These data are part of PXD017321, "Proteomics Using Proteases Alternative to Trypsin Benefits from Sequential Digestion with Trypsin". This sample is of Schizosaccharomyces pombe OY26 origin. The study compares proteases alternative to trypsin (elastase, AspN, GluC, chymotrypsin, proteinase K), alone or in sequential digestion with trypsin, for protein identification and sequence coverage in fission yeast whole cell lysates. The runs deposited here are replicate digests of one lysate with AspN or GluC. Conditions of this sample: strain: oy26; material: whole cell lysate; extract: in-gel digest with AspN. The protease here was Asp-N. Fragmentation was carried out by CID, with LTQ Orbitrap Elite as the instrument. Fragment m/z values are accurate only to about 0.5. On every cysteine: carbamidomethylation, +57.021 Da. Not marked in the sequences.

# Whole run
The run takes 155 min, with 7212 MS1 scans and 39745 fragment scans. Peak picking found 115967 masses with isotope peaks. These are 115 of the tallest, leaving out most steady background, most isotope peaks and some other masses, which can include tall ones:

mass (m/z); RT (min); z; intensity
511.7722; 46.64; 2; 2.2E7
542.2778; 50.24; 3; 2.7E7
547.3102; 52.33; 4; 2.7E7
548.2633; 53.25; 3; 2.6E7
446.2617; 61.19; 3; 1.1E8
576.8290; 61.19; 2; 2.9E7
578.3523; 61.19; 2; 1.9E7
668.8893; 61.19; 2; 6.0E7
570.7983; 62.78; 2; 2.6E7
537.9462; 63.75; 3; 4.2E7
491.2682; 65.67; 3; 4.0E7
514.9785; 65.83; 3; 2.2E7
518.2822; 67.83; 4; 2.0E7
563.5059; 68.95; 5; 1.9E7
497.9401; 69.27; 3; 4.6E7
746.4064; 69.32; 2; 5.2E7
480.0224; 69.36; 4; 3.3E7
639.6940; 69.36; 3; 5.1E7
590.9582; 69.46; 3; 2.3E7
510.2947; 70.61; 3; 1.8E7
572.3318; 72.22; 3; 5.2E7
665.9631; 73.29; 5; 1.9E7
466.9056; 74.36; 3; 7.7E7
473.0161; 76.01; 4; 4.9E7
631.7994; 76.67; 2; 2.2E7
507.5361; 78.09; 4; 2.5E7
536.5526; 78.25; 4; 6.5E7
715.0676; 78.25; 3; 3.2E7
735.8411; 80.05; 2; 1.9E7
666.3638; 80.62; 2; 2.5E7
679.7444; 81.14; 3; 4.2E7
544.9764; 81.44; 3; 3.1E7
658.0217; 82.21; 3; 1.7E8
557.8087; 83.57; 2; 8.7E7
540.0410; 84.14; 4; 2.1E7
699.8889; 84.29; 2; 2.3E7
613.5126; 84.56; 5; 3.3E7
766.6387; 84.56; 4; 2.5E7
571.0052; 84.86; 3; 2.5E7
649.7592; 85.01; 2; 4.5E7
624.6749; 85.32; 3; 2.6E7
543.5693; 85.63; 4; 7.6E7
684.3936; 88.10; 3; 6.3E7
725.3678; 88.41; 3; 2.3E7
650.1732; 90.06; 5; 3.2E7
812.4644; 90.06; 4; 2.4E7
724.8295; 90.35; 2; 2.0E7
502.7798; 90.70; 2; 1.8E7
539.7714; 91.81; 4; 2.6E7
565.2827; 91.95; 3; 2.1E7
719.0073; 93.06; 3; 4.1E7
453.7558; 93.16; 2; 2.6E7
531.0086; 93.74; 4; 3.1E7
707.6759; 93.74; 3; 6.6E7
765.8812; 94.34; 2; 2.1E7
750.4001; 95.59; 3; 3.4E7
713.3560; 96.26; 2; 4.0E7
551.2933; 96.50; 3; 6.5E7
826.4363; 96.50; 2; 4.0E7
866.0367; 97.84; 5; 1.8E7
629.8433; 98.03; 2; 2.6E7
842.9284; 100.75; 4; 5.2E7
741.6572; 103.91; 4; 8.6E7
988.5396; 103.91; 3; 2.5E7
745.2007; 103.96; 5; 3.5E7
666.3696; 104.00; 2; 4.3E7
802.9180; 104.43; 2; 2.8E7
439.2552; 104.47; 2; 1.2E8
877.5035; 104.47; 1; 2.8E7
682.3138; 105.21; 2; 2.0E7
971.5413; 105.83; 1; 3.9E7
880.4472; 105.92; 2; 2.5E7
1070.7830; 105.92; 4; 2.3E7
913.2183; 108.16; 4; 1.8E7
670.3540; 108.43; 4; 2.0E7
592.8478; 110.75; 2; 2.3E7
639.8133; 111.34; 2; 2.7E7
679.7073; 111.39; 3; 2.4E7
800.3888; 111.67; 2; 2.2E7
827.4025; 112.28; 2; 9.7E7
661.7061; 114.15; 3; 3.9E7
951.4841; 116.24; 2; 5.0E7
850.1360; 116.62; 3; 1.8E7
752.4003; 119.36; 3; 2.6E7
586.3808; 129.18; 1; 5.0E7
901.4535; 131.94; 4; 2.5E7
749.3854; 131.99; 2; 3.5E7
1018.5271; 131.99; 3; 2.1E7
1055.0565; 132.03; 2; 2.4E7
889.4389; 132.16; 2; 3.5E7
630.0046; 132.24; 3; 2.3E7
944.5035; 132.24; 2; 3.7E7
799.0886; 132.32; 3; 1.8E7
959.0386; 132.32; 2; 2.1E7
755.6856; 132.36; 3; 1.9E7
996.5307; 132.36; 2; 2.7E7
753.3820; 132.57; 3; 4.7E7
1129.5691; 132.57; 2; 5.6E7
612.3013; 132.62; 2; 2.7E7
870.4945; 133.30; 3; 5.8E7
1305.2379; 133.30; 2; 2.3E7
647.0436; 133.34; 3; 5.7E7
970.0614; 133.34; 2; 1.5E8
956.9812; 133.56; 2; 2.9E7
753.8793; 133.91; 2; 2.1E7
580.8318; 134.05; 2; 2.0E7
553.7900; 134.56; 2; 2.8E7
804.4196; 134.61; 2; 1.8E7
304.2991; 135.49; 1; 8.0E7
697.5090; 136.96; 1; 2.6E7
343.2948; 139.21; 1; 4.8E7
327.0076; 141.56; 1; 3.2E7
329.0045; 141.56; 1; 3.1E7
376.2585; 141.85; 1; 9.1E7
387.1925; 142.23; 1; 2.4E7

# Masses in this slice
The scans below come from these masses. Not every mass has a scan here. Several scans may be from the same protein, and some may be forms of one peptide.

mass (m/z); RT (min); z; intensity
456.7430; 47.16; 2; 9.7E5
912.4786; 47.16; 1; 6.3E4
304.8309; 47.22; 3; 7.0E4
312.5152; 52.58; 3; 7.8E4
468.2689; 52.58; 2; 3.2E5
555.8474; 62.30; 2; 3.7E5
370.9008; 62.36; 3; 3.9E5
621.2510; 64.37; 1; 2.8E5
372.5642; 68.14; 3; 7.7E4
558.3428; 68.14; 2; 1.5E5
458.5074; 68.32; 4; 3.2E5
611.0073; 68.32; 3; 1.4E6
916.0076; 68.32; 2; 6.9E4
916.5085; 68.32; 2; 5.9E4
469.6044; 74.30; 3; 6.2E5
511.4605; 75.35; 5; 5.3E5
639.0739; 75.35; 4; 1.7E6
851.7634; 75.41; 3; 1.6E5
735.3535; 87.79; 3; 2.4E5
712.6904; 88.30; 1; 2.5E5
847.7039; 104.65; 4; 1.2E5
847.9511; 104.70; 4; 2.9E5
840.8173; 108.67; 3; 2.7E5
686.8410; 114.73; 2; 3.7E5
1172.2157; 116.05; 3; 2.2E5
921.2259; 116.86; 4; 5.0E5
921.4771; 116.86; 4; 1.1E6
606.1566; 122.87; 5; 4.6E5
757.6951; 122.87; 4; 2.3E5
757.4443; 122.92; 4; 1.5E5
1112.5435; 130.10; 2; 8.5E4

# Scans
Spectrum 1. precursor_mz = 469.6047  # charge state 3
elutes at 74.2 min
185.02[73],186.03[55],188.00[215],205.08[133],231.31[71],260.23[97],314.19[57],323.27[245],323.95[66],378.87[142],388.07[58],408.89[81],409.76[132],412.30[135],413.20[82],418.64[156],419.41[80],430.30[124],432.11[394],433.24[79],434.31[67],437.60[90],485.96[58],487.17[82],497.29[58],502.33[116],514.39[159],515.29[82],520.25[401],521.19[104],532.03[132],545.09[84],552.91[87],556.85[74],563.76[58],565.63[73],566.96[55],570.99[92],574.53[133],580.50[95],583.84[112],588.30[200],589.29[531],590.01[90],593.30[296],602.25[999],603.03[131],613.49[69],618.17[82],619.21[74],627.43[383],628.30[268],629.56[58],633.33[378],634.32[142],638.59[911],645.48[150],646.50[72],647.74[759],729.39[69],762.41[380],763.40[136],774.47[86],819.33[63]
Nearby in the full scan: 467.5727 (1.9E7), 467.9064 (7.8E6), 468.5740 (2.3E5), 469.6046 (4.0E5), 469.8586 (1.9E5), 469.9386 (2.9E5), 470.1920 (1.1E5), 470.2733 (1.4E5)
Identified fragments: y2 (260.23), y5 (588.30), y6 (645.48), y6 2+ (323.27), y7 (774.47), b3 (433.24), b4 (520.25), b5 (633.33), b6 (762.41), b7 (819.33), b10 2+ (574.53), b11 2+ (638.59), y6-H2O 2+ (314.19), b4 isotope (521.19), b5 isotope (634.32), y6 isotope (646.50), b6 isotope (763.40)
Rank 1: [+42.0106]-SRFSIEGKSLKL
Probability: 0.99
Source protein: Ran GTPase-activating protein 1 (rna1, P41391)

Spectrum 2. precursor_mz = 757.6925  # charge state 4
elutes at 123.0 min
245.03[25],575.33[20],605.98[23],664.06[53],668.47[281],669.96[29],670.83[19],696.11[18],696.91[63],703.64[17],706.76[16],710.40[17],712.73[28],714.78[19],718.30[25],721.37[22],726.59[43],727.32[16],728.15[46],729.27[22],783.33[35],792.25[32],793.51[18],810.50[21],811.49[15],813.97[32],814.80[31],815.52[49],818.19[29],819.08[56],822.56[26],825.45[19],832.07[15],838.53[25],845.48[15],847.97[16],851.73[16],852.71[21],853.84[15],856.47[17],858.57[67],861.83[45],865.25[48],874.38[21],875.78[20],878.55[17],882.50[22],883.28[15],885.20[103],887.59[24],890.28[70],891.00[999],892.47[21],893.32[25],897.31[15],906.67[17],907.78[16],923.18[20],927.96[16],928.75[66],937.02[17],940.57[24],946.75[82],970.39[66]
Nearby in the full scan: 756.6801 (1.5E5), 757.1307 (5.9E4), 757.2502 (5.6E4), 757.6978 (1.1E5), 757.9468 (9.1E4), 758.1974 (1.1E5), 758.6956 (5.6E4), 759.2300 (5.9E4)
Identified fragments: y15 2+ (882.50), y23 3+ (891.00), b2 (245.03), b23 3+ or y23-NH3 3+ (885.20)
Rank 1: DEIPEALRLLLQALLKCPKLHTVRLS isolated at M+1
Probability: 0.65
Alternative assignments: DEIPEALRLLLQ[+0.9840]ALLKCPKLHTVRLS (0.30)
Source protein: Ran GTPase-activating protein 1 (rna1, P41391)

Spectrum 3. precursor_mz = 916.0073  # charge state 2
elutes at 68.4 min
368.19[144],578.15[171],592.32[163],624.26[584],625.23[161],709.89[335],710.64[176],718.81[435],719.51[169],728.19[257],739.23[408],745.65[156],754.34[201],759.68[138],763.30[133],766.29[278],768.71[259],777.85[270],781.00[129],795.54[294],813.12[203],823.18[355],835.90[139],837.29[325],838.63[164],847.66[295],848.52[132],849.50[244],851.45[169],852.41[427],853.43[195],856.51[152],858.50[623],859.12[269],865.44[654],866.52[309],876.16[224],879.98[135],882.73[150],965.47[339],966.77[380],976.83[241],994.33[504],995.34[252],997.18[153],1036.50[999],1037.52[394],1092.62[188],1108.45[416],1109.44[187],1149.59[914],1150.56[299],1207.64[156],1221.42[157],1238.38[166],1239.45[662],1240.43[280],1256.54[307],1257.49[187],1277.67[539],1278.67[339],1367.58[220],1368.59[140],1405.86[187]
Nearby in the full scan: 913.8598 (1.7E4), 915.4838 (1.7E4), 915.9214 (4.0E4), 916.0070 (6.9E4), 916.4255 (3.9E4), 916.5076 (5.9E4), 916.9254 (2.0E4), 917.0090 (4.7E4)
Identified fragments: y5 (624.26), y6 (739.23), y7 (852.41), y8 (965.47), y9 (1036.50), y10 (1149.59), y11 (1277.67), y12 (1405.86), y15 2+ (823.18), y16 2+ (858.50), b8 (795.54), b11 (1092.62), b12 (1207.64), b9-NH3 or y16-H2O 2+ (849.50), y5 isotope (625.23), y7 isotope (853.43), y9 isotope (1037.52), y10 isotope (1150.56), y11 isotope (1278.67)
Rank 1: DAPAAKKIAIIDSTNFR
Probability: 0.99
Source protein: Probable asparagine--tRNA ligase, cytoplasmic (nrs1, O94567)

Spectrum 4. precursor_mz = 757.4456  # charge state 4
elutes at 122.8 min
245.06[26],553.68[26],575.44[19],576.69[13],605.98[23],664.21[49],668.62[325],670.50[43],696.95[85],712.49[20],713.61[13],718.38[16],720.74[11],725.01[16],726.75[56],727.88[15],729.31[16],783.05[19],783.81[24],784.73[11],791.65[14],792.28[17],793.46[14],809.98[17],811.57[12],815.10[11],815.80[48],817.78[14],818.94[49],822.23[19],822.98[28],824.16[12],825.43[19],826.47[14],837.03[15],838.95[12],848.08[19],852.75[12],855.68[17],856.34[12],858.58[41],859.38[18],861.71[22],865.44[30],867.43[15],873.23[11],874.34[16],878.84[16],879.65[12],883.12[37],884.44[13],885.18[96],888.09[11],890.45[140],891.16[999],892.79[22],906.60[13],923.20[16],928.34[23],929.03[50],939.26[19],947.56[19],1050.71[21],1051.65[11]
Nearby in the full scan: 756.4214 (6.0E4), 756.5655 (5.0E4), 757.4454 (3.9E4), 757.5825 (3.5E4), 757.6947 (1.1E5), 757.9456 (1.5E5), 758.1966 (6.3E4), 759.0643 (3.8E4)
Identified fragments: y6 (712.49), y9 (1050.71), y10 2+ (605.98), y12 2+ (726.75), y17 3+ (664.21), y22 3+ (858.58), y23 3+ (890.45), y24 3+ (928.34), b2 (245.06), b23 3+ or y23-NH3 3+ (885.18), y9 isotope (1051.65)
Rank 1: DEIPEALRLLLQALLKCPKLHTVRLS
Probability: 0.99
Source protein: Ran GTPase-activating protein 1 (rna1, P41391)

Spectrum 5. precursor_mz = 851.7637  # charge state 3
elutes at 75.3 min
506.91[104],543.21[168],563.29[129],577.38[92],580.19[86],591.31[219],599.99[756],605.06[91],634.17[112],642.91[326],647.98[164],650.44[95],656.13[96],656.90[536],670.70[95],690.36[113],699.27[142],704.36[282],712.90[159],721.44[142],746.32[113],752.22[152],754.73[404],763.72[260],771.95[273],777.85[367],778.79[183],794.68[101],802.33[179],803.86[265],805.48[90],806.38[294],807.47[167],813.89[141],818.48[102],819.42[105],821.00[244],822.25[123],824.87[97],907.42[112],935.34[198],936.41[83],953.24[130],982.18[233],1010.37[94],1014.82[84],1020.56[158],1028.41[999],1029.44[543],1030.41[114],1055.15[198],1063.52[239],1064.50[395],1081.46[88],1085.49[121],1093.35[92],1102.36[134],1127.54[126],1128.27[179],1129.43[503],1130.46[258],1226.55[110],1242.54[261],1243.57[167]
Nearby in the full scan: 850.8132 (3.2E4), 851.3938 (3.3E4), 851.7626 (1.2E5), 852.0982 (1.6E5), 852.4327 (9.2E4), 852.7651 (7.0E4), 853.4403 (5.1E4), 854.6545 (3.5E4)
Identified fragments: y7 (802.33), y9 (1028.41), y10 (1129.43), y11 (1242.54), y14 2+ (803.86), y17 2+ (982.18), y18 2+ (1063.52), y19 2+ (1127.54), b5 (591.31), b6 (704.36), b7 (818.48), b10 2+ (599.99), b12 2+ (712.90), b20 3+ (777.85), y9-H2O (1010.37), a5 (563.29), y9 isotope (1029.44), y10 isotope (1130.46), y11 isotope (1243.57)
Rank 1: DAIKYLNEHNILTPEGEQHKFG
Probability: 0.99
Source protein: Probable asparagine--tRNA ligase, cytoplasmic (nrs1, O94567)

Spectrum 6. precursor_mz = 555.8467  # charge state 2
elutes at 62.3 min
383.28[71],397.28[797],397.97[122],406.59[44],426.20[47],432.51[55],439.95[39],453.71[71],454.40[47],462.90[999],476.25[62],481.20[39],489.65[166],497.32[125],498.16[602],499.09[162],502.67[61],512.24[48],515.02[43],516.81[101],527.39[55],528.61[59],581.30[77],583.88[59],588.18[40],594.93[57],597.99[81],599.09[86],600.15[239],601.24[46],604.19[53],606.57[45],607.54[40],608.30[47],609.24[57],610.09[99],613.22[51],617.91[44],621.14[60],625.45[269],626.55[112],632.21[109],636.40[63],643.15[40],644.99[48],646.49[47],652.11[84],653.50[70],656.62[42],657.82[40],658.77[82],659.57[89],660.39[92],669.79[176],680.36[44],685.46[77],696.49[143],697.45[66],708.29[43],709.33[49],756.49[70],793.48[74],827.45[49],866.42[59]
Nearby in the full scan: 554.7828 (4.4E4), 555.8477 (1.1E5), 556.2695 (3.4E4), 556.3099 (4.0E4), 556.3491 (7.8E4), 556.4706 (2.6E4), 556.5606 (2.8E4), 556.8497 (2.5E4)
Relative to scan 3, this peptide measures about 720.32 Da lighter. Shifted by that mass, divided by the ion's charge: that scan's y12 to 685.46 (y6 here), y15 2+ to 462.90 (y9 2+ here), y16 2+ to 498.16 (y10 2+ here).
Identified fragments: y6 (685.46), y7 (756.49), y9 2+ (462.90), y10 2+ (498.16), b5 (426.20), b9 (866.42)
Rank 1: DAPAAKKIAII
Probability: 0.99
Source protein: Probable asparagine--tRNA ligase, cytoplasmic (nrs1, O94567)

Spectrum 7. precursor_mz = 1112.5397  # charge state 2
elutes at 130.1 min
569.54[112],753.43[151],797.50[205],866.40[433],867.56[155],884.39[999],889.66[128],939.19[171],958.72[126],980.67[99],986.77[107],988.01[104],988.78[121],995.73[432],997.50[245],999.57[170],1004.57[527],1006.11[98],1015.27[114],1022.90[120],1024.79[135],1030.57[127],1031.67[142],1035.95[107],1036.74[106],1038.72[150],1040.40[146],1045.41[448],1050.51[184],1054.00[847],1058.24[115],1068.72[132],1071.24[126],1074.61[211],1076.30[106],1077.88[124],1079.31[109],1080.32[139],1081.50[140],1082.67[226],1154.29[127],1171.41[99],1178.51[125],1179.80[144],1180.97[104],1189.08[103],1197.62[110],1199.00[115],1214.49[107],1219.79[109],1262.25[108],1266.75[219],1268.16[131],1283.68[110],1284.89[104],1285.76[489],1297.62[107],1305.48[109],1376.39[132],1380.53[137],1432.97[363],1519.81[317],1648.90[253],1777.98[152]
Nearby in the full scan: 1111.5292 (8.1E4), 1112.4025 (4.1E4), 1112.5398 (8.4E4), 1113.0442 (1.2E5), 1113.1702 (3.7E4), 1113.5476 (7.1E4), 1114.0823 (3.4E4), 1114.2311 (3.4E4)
Identified fragments: y11 (1266.75), y12 (1380.53), b8 (958.72), b11 (1285.76), b12 (1432.97), b13 (1519.81), b14 (1648.90), b15 (1777.98), b15 2+ (889.66), b17 2+ (1004.57), b18 2+ (1054.00), b9-H2O (997.50)
Rank 1: DLLFLELNGNRFSEEDDVV
Probability: 0.99
Source protein: Ran GTPase-activating protein 1 (rna1, P41391)

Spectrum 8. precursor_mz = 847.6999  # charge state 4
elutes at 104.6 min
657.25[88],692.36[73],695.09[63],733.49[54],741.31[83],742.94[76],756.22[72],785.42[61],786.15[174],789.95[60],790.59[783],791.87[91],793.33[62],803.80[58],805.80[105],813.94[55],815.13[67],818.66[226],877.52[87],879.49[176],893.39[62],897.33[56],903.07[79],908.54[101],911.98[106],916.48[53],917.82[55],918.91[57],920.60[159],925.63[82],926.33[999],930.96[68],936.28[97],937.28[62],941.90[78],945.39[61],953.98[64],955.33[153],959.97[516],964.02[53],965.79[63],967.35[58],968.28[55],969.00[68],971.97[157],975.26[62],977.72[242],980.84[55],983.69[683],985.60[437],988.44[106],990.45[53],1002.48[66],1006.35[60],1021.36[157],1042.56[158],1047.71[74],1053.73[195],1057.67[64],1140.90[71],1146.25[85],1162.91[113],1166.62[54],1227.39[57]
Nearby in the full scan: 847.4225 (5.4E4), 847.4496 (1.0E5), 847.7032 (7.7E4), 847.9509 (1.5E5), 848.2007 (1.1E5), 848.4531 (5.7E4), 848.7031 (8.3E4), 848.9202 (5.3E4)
Identified fragments: y7 (945.39), y8 (1042.56), y16 3+ (657.25), y19 2+ (1162.91), y23 3+ (926.33), y25 3+ (983.69), a9 (908.54), b9 or y15 2+ (936.28), b25 3+ or y24 3+ (959.97)
Rank 1: DDPIATPLIKQLNPDFVKPSRPFMRLSYE
Probability: 0.80
Source protein: Probable asparagine--tRNA ligase, cytoplasmic (nrs1, O94567), if the peptide is right

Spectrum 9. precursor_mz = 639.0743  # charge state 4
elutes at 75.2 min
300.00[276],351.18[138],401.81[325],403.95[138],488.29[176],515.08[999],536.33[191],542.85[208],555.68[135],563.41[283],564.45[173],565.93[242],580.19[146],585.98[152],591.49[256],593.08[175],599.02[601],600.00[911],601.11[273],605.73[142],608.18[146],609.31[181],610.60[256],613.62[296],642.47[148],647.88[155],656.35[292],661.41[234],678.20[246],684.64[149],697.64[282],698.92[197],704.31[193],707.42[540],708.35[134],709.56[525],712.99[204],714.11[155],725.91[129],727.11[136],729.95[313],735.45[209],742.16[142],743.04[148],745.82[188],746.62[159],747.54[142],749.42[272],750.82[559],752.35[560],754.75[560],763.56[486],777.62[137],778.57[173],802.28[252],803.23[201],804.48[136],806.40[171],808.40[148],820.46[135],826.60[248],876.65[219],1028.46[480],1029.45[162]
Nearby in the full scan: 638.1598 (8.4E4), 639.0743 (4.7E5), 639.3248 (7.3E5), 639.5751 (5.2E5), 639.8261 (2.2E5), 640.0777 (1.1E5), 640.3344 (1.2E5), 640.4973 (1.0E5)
Same neutral mass as scan 5, at another charge and at about the same time. Recurring here: that scan's b6, b10 2+, b12 2+, y7 and y9.
Identified fragments: y3 (351.18), y4 (488.29), y7 (802.28), y7 2+ (401.81), y9 (1028.46), y12 2+ (678.20), y13 2+ (735.45), y18 3+ (709.56), y19 3+ (752.35), b3 (300.00), b6 (704.31), b9 2+ (542.85), b10 2+ (600.00), b11 2+ (656.35), b12 2+ (712.99), b13 2+ (763.56), b15 2+ (876.65), y9 isotope (1029.45)
Rank 1: DAIKYLNEHNILTPEGEQHKFG
Probability: 0.99
Source protein: Probable asparagine--tRNA ligase, cytoplasmic (nrs1, O94567)

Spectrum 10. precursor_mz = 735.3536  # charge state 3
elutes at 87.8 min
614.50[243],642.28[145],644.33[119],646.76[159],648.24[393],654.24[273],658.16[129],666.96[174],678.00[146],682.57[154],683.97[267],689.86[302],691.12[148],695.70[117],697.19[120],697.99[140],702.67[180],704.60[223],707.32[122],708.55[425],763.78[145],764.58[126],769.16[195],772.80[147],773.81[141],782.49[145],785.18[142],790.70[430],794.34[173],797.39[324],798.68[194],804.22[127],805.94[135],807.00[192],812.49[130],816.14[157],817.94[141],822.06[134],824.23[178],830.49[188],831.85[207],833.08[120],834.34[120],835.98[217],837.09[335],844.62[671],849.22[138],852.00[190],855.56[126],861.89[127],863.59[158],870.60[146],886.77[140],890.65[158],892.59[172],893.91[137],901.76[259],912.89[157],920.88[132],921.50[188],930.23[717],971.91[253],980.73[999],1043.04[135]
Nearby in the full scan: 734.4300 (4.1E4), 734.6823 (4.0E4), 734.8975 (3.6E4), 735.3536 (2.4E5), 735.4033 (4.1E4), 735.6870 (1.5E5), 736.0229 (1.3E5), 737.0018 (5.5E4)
Identified fragments: y8 (855.56), y13 2+ (708.55), y15 2+ (816.14), y16 2+ (844.62), y17 2+ (901.76), y18 2+ (930.23), y19 2+ (980.73), b16 2+ (817.94), b20 2+ (1043.04)
Rank 1: DETGNGSQTSPFKTAIHALET
Probability: 0.99
Source protein: Probable asparagine--tRNA ligase, cytoplasmic (nrs1, O94567)

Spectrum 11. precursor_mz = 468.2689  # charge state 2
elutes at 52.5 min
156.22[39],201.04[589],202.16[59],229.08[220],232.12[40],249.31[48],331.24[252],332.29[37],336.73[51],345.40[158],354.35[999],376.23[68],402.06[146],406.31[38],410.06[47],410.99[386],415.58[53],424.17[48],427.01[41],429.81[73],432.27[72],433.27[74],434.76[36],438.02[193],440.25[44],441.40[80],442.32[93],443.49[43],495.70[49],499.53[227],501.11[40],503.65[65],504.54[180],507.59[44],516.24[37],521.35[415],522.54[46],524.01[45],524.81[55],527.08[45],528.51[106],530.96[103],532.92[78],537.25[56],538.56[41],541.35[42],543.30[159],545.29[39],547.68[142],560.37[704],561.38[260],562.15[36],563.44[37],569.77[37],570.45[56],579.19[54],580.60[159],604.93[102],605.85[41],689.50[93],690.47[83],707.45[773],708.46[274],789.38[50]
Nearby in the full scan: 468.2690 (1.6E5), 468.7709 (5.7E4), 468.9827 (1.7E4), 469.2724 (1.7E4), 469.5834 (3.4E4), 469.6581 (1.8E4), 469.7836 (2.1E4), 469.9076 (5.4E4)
Identified fragments: y5 (560.37), y6 (707.45), y6 2+ (354.35), y7 2+ (410.99), b2 (229.08), b3 (376.23), b7 (789.38), y4-NH3 (442.32), y5-NH3 (543.30), y6-H2O (689.50), b5-H2O (516.24), a2 (201.04), y3 or y7-H2O 2+ (402.06), y5 isotope (561.38), y6 isotope (708.46)
Rank 1: DIFTGRVK
Probability: 0.99
Source protein: Ran GTPase-activating protein 1 (rna1, P41391)

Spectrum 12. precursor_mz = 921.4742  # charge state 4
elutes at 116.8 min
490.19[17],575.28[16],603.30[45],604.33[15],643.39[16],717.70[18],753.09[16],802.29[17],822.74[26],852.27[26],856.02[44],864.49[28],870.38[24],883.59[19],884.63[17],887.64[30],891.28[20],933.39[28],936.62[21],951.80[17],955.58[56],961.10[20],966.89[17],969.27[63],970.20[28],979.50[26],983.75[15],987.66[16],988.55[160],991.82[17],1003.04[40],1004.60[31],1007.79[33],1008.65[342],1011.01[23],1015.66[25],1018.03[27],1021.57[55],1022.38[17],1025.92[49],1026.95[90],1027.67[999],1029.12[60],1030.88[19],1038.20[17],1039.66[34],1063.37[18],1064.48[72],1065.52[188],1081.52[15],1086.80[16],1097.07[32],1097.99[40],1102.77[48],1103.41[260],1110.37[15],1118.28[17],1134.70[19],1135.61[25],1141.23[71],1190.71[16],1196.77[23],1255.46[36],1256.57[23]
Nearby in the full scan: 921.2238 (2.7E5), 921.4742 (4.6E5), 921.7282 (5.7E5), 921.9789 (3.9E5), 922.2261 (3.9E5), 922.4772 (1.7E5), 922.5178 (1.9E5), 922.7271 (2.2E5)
Identified fragments: y8 (864.49), y19 2+ (1008.65), y29 3+ (1027.67), b5 (603.30), b5 isotope (604.33)
Rank 1: DFINLGPESTVCLYGVIKELPEGKSAPGNHELVV isolated at M+1
Probability: 0.45
Alternative assignments: DFIN[+0.9840]LGPESTVCLYGVIKELPEGKSAPGNHELVV (0.15)
Source protein: Probable asparagine--tRNA ligase, cytoplasmic (nrs1, O94567), if the peptide is right

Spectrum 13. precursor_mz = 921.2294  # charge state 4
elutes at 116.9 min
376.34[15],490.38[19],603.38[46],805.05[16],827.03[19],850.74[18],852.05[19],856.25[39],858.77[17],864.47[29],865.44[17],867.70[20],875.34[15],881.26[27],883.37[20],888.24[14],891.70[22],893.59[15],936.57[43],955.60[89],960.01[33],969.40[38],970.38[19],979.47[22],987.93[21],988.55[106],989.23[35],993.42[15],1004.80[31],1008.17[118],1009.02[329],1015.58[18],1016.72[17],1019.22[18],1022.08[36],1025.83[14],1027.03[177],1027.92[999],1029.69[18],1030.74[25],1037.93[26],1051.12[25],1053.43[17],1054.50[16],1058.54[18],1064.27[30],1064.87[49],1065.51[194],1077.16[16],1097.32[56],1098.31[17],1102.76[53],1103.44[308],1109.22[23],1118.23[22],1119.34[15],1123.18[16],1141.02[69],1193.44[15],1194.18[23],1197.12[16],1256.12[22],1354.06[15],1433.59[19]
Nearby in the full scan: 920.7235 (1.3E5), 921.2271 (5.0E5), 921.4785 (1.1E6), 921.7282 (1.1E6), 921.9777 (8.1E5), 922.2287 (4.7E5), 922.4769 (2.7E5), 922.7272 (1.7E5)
Identified fragments: y8 (864.47), y19 2+ (1009.02), b5 (603.38), b9-H2O (955.60), y8 isotope (865.44)
Rank 1: DFINLGPESTVCLYGVIKELPEGKSAPGNHELVV
Probability: 0.90
Source protein: Probable asparagine--tRNA ligase, cytoplasmic (nrs1, O94567)

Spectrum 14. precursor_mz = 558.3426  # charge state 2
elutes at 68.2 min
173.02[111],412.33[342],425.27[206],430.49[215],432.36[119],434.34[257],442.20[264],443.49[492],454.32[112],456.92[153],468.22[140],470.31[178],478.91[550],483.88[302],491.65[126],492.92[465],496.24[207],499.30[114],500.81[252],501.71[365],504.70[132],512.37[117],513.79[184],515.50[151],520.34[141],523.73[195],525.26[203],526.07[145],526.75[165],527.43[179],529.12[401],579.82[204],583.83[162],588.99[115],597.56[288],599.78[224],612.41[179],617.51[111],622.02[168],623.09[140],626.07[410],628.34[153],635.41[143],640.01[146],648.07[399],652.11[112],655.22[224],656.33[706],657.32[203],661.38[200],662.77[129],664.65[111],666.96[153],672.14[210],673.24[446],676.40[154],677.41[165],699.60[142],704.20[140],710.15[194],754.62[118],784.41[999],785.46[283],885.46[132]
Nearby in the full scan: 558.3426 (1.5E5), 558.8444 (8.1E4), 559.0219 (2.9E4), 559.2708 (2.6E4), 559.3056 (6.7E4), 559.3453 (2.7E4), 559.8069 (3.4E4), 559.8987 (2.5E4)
Identified fragments: y9 2+ (500.81), b4 (442.20), b6 (656.33), b7 (784.41), b8 (885.46), b8 2+ (443.49), b9 2+ (492.92), b4-NH3 (425.27), b5-H2O (525.26), b6 isotope (657.32), b7 isotope (785.46)
Rank 1: DAVRTLKTVI
Probability: 0.99
Source protein: Ran GTPase-activating protein 1 (rna1, P41391)

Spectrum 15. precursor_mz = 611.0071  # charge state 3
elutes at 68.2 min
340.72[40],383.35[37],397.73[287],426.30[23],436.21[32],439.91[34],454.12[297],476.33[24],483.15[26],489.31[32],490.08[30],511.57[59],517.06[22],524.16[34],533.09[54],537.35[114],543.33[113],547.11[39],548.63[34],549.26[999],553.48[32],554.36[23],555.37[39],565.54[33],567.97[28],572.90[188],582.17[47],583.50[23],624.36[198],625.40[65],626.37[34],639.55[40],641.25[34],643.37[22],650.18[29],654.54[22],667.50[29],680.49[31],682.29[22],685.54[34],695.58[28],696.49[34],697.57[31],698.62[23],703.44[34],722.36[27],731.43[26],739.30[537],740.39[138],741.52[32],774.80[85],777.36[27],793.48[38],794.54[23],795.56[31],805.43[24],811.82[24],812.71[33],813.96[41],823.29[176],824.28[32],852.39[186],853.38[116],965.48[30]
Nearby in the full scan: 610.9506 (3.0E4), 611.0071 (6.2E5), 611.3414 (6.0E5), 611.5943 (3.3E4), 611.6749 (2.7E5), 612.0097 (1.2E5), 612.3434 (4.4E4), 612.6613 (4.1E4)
The same neutral mass as scan 3, at another charge and at about the same time. The peaks in common include that scan's b8, y5, y6, y7, y8 and y15 2+.
Identified fragments: y3 (436.21), y4 (537.35), y5 (624.36), y6 (739.30), y7 (852.39), y8 (965.48), y14 2+ (774.80), y15 2+ (823.29), y15 3+ (549.26), y16 3+ (572.90), b5 (426.30), b8 (795.56), y15-H2O 3+ or y15-NH3 3+ (543.33), y5 isotope (625.40), y6 isotope (740.39), y7 isotope (853.38)
Rank 1: DAPAAKKIAIIDSTNFR
Probability: 0.99
Source protein: Probable asparagine--tRNA ligase, cytoplasmic (nrs1, O94567)

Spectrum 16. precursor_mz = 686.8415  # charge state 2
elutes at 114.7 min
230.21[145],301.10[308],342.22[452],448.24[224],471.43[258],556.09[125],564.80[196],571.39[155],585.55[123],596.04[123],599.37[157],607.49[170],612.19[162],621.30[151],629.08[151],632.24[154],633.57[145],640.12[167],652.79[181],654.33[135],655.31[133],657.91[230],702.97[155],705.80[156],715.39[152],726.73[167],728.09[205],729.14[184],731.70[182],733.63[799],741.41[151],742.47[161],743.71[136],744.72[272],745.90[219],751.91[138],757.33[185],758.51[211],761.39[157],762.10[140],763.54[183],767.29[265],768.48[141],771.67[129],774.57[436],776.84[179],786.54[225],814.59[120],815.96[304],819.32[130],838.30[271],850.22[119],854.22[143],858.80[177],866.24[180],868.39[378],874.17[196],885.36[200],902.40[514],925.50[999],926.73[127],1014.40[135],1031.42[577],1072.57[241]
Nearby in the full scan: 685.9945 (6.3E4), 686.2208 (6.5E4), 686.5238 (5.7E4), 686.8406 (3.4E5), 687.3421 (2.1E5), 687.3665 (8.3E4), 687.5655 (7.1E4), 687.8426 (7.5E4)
Identified fragments: y3 (342.22), y5 (599.37), y8 (868.39), y9 (925.50), y10 (1072.57), b2 (230.21), b3 (301.10), b4 (448.24), b9 (902.40), b10 (1031.42), b8-NH3 (757.33), b9-NH3 (885.36), b10-NH3 (1014.40)
Rank 1: DNAFGPTAQEPLI
Probability: 0.99
Source protein: Ran GTPase-activating protein 1 (rna1, P41391)

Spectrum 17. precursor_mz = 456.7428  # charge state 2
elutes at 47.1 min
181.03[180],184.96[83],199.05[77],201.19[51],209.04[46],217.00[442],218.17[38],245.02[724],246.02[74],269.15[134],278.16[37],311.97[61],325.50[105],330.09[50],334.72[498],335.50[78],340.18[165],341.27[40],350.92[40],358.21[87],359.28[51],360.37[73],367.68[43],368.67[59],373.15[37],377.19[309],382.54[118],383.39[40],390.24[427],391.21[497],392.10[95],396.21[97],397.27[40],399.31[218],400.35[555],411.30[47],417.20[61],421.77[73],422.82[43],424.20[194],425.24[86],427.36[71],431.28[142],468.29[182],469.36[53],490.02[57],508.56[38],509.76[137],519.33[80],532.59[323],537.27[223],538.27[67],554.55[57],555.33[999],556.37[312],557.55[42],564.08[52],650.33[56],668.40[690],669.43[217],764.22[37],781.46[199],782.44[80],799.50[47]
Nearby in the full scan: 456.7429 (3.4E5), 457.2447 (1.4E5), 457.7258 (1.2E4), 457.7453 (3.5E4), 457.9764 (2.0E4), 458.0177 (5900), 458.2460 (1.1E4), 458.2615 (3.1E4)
Identified fragments: y2 (269.15), y4 (468.29), y5 (555.33), y6 (668.40), y6 2+ (334.72), y7 2+ (399.31), b2 (245.02), b3 (358.21), b7 (781.46), b7 2+ (391.21), y5-H2O (537.27), y6-H2O (650.33), a2 (217.00), a3 (330.09), a4 (417.20), y3 or b3-H2O (340.18), y4 isotope (469.36), y5 isotope (556.37), y6 isotope (669.43), b7 isotope (782.44)
Rank 1: DELSKAHI
Probability: 0.99
Source protein: Ran GTPase-activating protein 1 (rna1, P41391)

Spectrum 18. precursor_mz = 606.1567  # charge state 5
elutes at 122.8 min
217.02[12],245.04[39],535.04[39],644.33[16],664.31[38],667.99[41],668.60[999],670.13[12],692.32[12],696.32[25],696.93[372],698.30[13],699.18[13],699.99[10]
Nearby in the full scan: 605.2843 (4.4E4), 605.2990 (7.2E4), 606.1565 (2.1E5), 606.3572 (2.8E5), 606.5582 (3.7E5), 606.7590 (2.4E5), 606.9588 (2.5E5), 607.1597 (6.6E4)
Identified fragments: y17 3+ (664.31), b2 (245.04)
Rank 1: DEIPEALRLLLQALLKCPKLHTVRLS
Probability: 0.60
Source protein: Ran GTPase-activating protein 1 (rna1, P41391), if the peptide is right

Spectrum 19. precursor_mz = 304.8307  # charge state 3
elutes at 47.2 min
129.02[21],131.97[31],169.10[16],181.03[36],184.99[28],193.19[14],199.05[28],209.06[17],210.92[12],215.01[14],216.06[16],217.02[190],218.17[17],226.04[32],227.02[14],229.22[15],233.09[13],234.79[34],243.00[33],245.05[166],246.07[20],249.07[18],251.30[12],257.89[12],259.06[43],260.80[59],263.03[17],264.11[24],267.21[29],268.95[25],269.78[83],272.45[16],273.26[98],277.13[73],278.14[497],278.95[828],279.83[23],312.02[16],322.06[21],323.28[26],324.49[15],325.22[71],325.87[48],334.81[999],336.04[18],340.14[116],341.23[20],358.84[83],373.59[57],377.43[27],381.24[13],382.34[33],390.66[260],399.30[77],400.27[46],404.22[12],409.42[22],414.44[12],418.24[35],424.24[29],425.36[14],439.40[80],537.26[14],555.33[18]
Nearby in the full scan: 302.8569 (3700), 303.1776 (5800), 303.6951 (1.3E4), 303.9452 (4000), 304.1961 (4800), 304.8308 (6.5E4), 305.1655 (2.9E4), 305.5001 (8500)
Same neutral mass as scan 17, at another charge and at about the same time. The peaks in common include scan 17's b2, y6 2+ and y7 2+.
Identified fragments: y1 (131.97), y3 (340.14), y4 2+ (234.79), y5 2+ (278.14), y6 2+ (334.81), y7 2+ (399.30), b2 (245.05), a2 (217.02)
Rank 1: DELSKAHI
Probability: 0.99
Source protein: Ran GTPase-activating protein 1 (rna1, P41391)

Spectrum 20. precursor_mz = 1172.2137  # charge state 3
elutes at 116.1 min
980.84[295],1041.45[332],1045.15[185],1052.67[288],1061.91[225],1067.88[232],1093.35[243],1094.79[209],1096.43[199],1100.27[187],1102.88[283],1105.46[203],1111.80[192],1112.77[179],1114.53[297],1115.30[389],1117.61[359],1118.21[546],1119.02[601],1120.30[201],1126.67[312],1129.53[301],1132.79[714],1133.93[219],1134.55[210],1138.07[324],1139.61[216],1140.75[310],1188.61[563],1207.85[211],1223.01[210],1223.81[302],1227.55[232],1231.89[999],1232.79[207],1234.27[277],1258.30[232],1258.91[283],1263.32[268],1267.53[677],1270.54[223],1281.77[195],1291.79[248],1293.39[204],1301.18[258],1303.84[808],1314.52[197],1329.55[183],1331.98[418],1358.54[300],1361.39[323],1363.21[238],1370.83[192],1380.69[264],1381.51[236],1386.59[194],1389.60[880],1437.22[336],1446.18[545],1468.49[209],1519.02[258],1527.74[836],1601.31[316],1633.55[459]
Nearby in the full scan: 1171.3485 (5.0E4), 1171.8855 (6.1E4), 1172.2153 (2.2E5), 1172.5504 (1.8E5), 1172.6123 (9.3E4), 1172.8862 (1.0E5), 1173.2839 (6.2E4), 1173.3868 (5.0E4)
Identified fragments: y11 (1227.55), y12 (1314.52), y19 2+ (980.84), y21 2+ (1102.88), y23 2+ (1188.61), y24 2+ (1231.89), y25 2+ (1267.53), y26 2+ (1331.98), y27 2+ (1389.60), y28 2+ (1446.18), y29 2+ (1527.74), y30 2+ (1601.31), b9 (1052.67), b10 (1139.61), b32 3+ (1132.79)
Rank 1: DVVFYIDEASGNDETGN[+0.9840]GSQTSPFKTAIHALET
Probability: 0.60
Alternative assignments: DVVFYIDEASGNDETGNGSQ[+0.9840]TSPFKTAIHALET (0.15); DVVFYIDEASGN[+0.9840]DETGNGSQTSPFKTAIHALET (0.10)
Source protein: Probable asparagine--tRNA ligase, cytoplasmic (nrs1, O94567)

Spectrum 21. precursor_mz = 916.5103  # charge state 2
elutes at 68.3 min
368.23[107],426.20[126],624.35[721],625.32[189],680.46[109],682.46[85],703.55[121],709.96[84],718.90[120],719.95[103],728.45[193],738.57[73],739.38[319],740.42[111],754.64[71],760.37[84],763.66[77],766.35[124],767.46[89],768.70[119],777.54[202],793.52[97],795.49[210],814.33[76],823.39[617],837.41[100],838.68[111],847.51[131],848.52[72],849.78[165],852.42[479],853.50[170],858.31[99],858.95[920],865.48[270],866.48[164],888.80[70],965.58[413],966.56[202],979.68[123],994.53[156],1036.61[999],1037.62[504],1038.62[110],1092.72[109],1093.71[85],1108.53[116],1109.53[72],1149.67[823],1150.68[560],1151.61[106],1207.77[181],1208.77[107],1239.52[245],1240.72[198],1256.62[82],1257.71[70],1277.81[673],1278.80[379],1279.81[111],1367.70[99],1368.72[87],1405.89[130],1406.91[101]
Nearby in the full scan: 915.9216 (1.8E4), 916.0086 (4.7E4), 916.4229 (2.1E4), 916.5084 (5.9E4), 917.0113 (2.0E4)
Identified fragments: y5 (624.35), y6 (739.38), y7 (852.42), y8 (965.58), y9 (1036.61), y10 (1149.67), y11 (1277.81), y12 (1405.89), y12 2+ (703.55), y15 2+ (823.39), y16 2+ (858.95), b5 (426.20), b7 (682.46), b8 (795.49), b10 (979.68), b11 (1092.72), b12 (1207.77), b8-H2O (777.54), y5 isotope (625.32), y6 isotope (740.42), y7 isotope (853.50), y8 isotope (966.56), y9 isotope (1037.62), b11 isotope (1093.71), y10 isotope (1150.68), b12 isotope (1208.77), y11 isotope (1278.80), y12 isotope (1406.91)
Rank 1: DAPAAKKIAIIDSTNFR isolated at M+1
Probability: 0.99
Source protein: Probable asparagine--tRNA ligase, cytoplasmic (nrs1, O94567)

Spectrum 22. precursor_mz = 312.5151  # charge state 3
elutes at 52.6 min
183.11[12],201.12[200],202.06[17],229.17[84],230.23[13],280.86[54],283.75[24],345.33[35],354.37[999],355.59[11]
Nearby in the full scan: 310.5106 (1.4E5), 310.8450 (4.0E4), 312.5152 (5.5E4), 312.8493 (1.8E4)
Identified fragments: y5 2+ (280.86), y6 2+ (354.37), b2 (229.17), y6-H2O 2+ (345.33), a2 (201.12)
Rank 1: DIFTGRVK
Probability: 0.99
Source protein: Ran GTPase-activating protein 1 (rna1, P41391)

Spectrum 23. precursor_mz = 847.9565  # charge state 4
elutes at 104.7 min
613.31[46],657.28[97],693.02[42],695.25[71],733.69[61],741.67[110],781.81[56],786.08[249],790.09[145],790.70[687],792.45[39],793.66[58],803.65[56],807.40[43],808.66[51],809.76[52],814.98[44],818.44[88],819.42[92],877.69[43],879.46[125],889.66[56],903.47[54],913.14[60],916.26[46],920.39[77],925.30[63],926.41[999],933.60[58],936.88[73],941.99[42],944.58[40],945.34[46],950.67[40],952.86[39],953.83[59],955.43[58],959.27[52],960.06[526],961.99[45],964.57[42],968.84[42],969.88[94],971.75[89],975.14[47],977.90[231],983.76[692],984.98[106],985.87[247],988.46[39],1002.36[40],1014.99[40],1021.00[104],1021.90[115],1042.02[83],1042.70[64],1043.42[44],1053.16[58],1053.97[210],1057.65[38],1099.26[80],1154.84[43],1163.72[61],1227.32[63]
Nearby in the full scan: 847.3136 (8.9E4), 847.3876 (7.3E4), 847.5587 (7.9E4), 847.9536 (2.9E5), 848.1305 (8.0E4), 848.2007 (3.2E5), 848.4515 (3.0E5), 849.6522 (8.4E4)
Identified fragments: y8 (1042.70), y14 2+ (879.46), y16 3+ (657.28), y17 2+ (1042.02), y20 3+ (818.44), b6 (613.31)
Rank 1: DDPIATPLIKQLNPDFVKPSRPFMRLSYE isolated at M+1
Probability: 0.30
Source protein: Probable asparagine--tRNA ligase, cytoplasmic (nrs1, O94567), if the peptide is right

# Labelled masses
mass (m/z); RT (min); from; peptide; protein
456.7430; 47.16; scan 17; DELSKAHI; rna1
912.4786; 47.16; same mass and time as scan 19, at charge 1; DELSKAHI; rna1
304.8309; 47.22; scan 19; DELSKAHI; rna1
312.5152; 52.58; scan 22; DIFTGRVK; rna1
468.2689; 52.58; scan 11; DIFTGRVK; rna1
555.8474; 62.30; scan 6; DAPAAKKIAII; nrs1
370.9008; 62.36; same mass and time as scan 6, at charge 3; DAPAAKKIAII; nrs1
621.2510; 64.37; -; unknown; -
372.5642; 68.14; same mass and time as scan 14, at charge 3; DAVRTLKTVI; rna1
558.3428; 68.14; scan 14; DAVRTLKTVI; rna1
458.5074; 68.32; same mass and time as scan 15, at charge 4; DAPAAKKIAIIDSTNFR; nrs1
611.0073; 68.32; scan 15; DAPAAKKIAIIDSTNFR; nrs1
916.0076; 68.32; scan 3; DAPAAKKIAIIDSTNFR; nrs1
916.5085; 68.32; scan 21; DAPAAKKIAIIDSTNFR isolated at M+1; nrs1
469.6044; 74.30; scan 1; [+42.0106]-SRFSIEGKSLKL; rna1
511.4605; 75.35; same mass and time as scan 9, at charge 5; DAIKYLNEHNILTPEGEQHKFG; nrs1
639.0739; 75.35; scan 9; DAIKYLNEHNILTPEGEQHKFG; nrs1
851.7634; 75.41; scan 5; DAIKYLNEHNILTPEGEQHKFG; nrs1
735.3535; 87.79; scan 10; DETGNGSQTSPFKTAIHALET; nrs1
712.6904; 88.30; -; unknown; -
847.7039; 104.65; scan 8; DDPIATPLIKQLNPDFVKPSRPFMRLSYE (uncertain); nrs1, if the peptide is right
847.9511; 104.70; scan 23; DDPIATPLIKQLNPDFVKPSRPFMRLSYE isolated at M+1 (only a guess); nrs1, if the peptide is right
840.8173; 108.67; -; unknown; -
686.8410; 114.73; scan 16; DNAFGPTAQEPLI; rna1
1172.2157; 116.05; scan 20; DVVFYIDEASGNDETGN[+0.9840]GSQTSPFKTAIHALET (site uncertain); nrs1
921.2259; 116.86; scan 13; DFINLGPESTVCLYGVIKELPEGKSAPGNHELVV; nrs1
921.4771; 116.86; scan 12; DFINLGPESTVCLYGVIKELPEGKSAPGNHELVV isolated at M+1 (only a guess); nrs1, if the peptide is right
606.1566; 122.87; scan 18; DEIPEALRLLLQALLKCPKLHTVRLS (uncertain); rna1, if the peptide is right
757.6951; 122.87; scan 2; DEIPEALRLLLQALLKCPKLHTVRLS isolated at M+1 (uncertain); rna1
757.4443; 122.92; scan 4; DEIPEALRLLLQALLKCPKLHTVRLS; rna1
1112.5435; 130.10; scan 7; DLLFLELNGNRFSEEDDVV; rna1

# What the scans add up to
- Scans 1, 2, 4, 7, 11, 14, 16, 17, 19 and 22: 7 peptides of Ran GTPase-activating protein 1 (rna1, P41391). These scans cover residues 2-13, 69-115, 289-298, 304-322 and 379-386 of its 386 residues. Scan 18 may belong here too.
- Scans 3, 5, 6, 9, 10, 13, 15, 20 and 21: 6 peptides of Probable asparagine--tRNA ligase, cytoplasmic (nrs1, O94567). These scans cover residues 16-48, 124-140, 186-219 and 415-436 of its 568 residues. Scans 8, 12 and 23 may belong here too.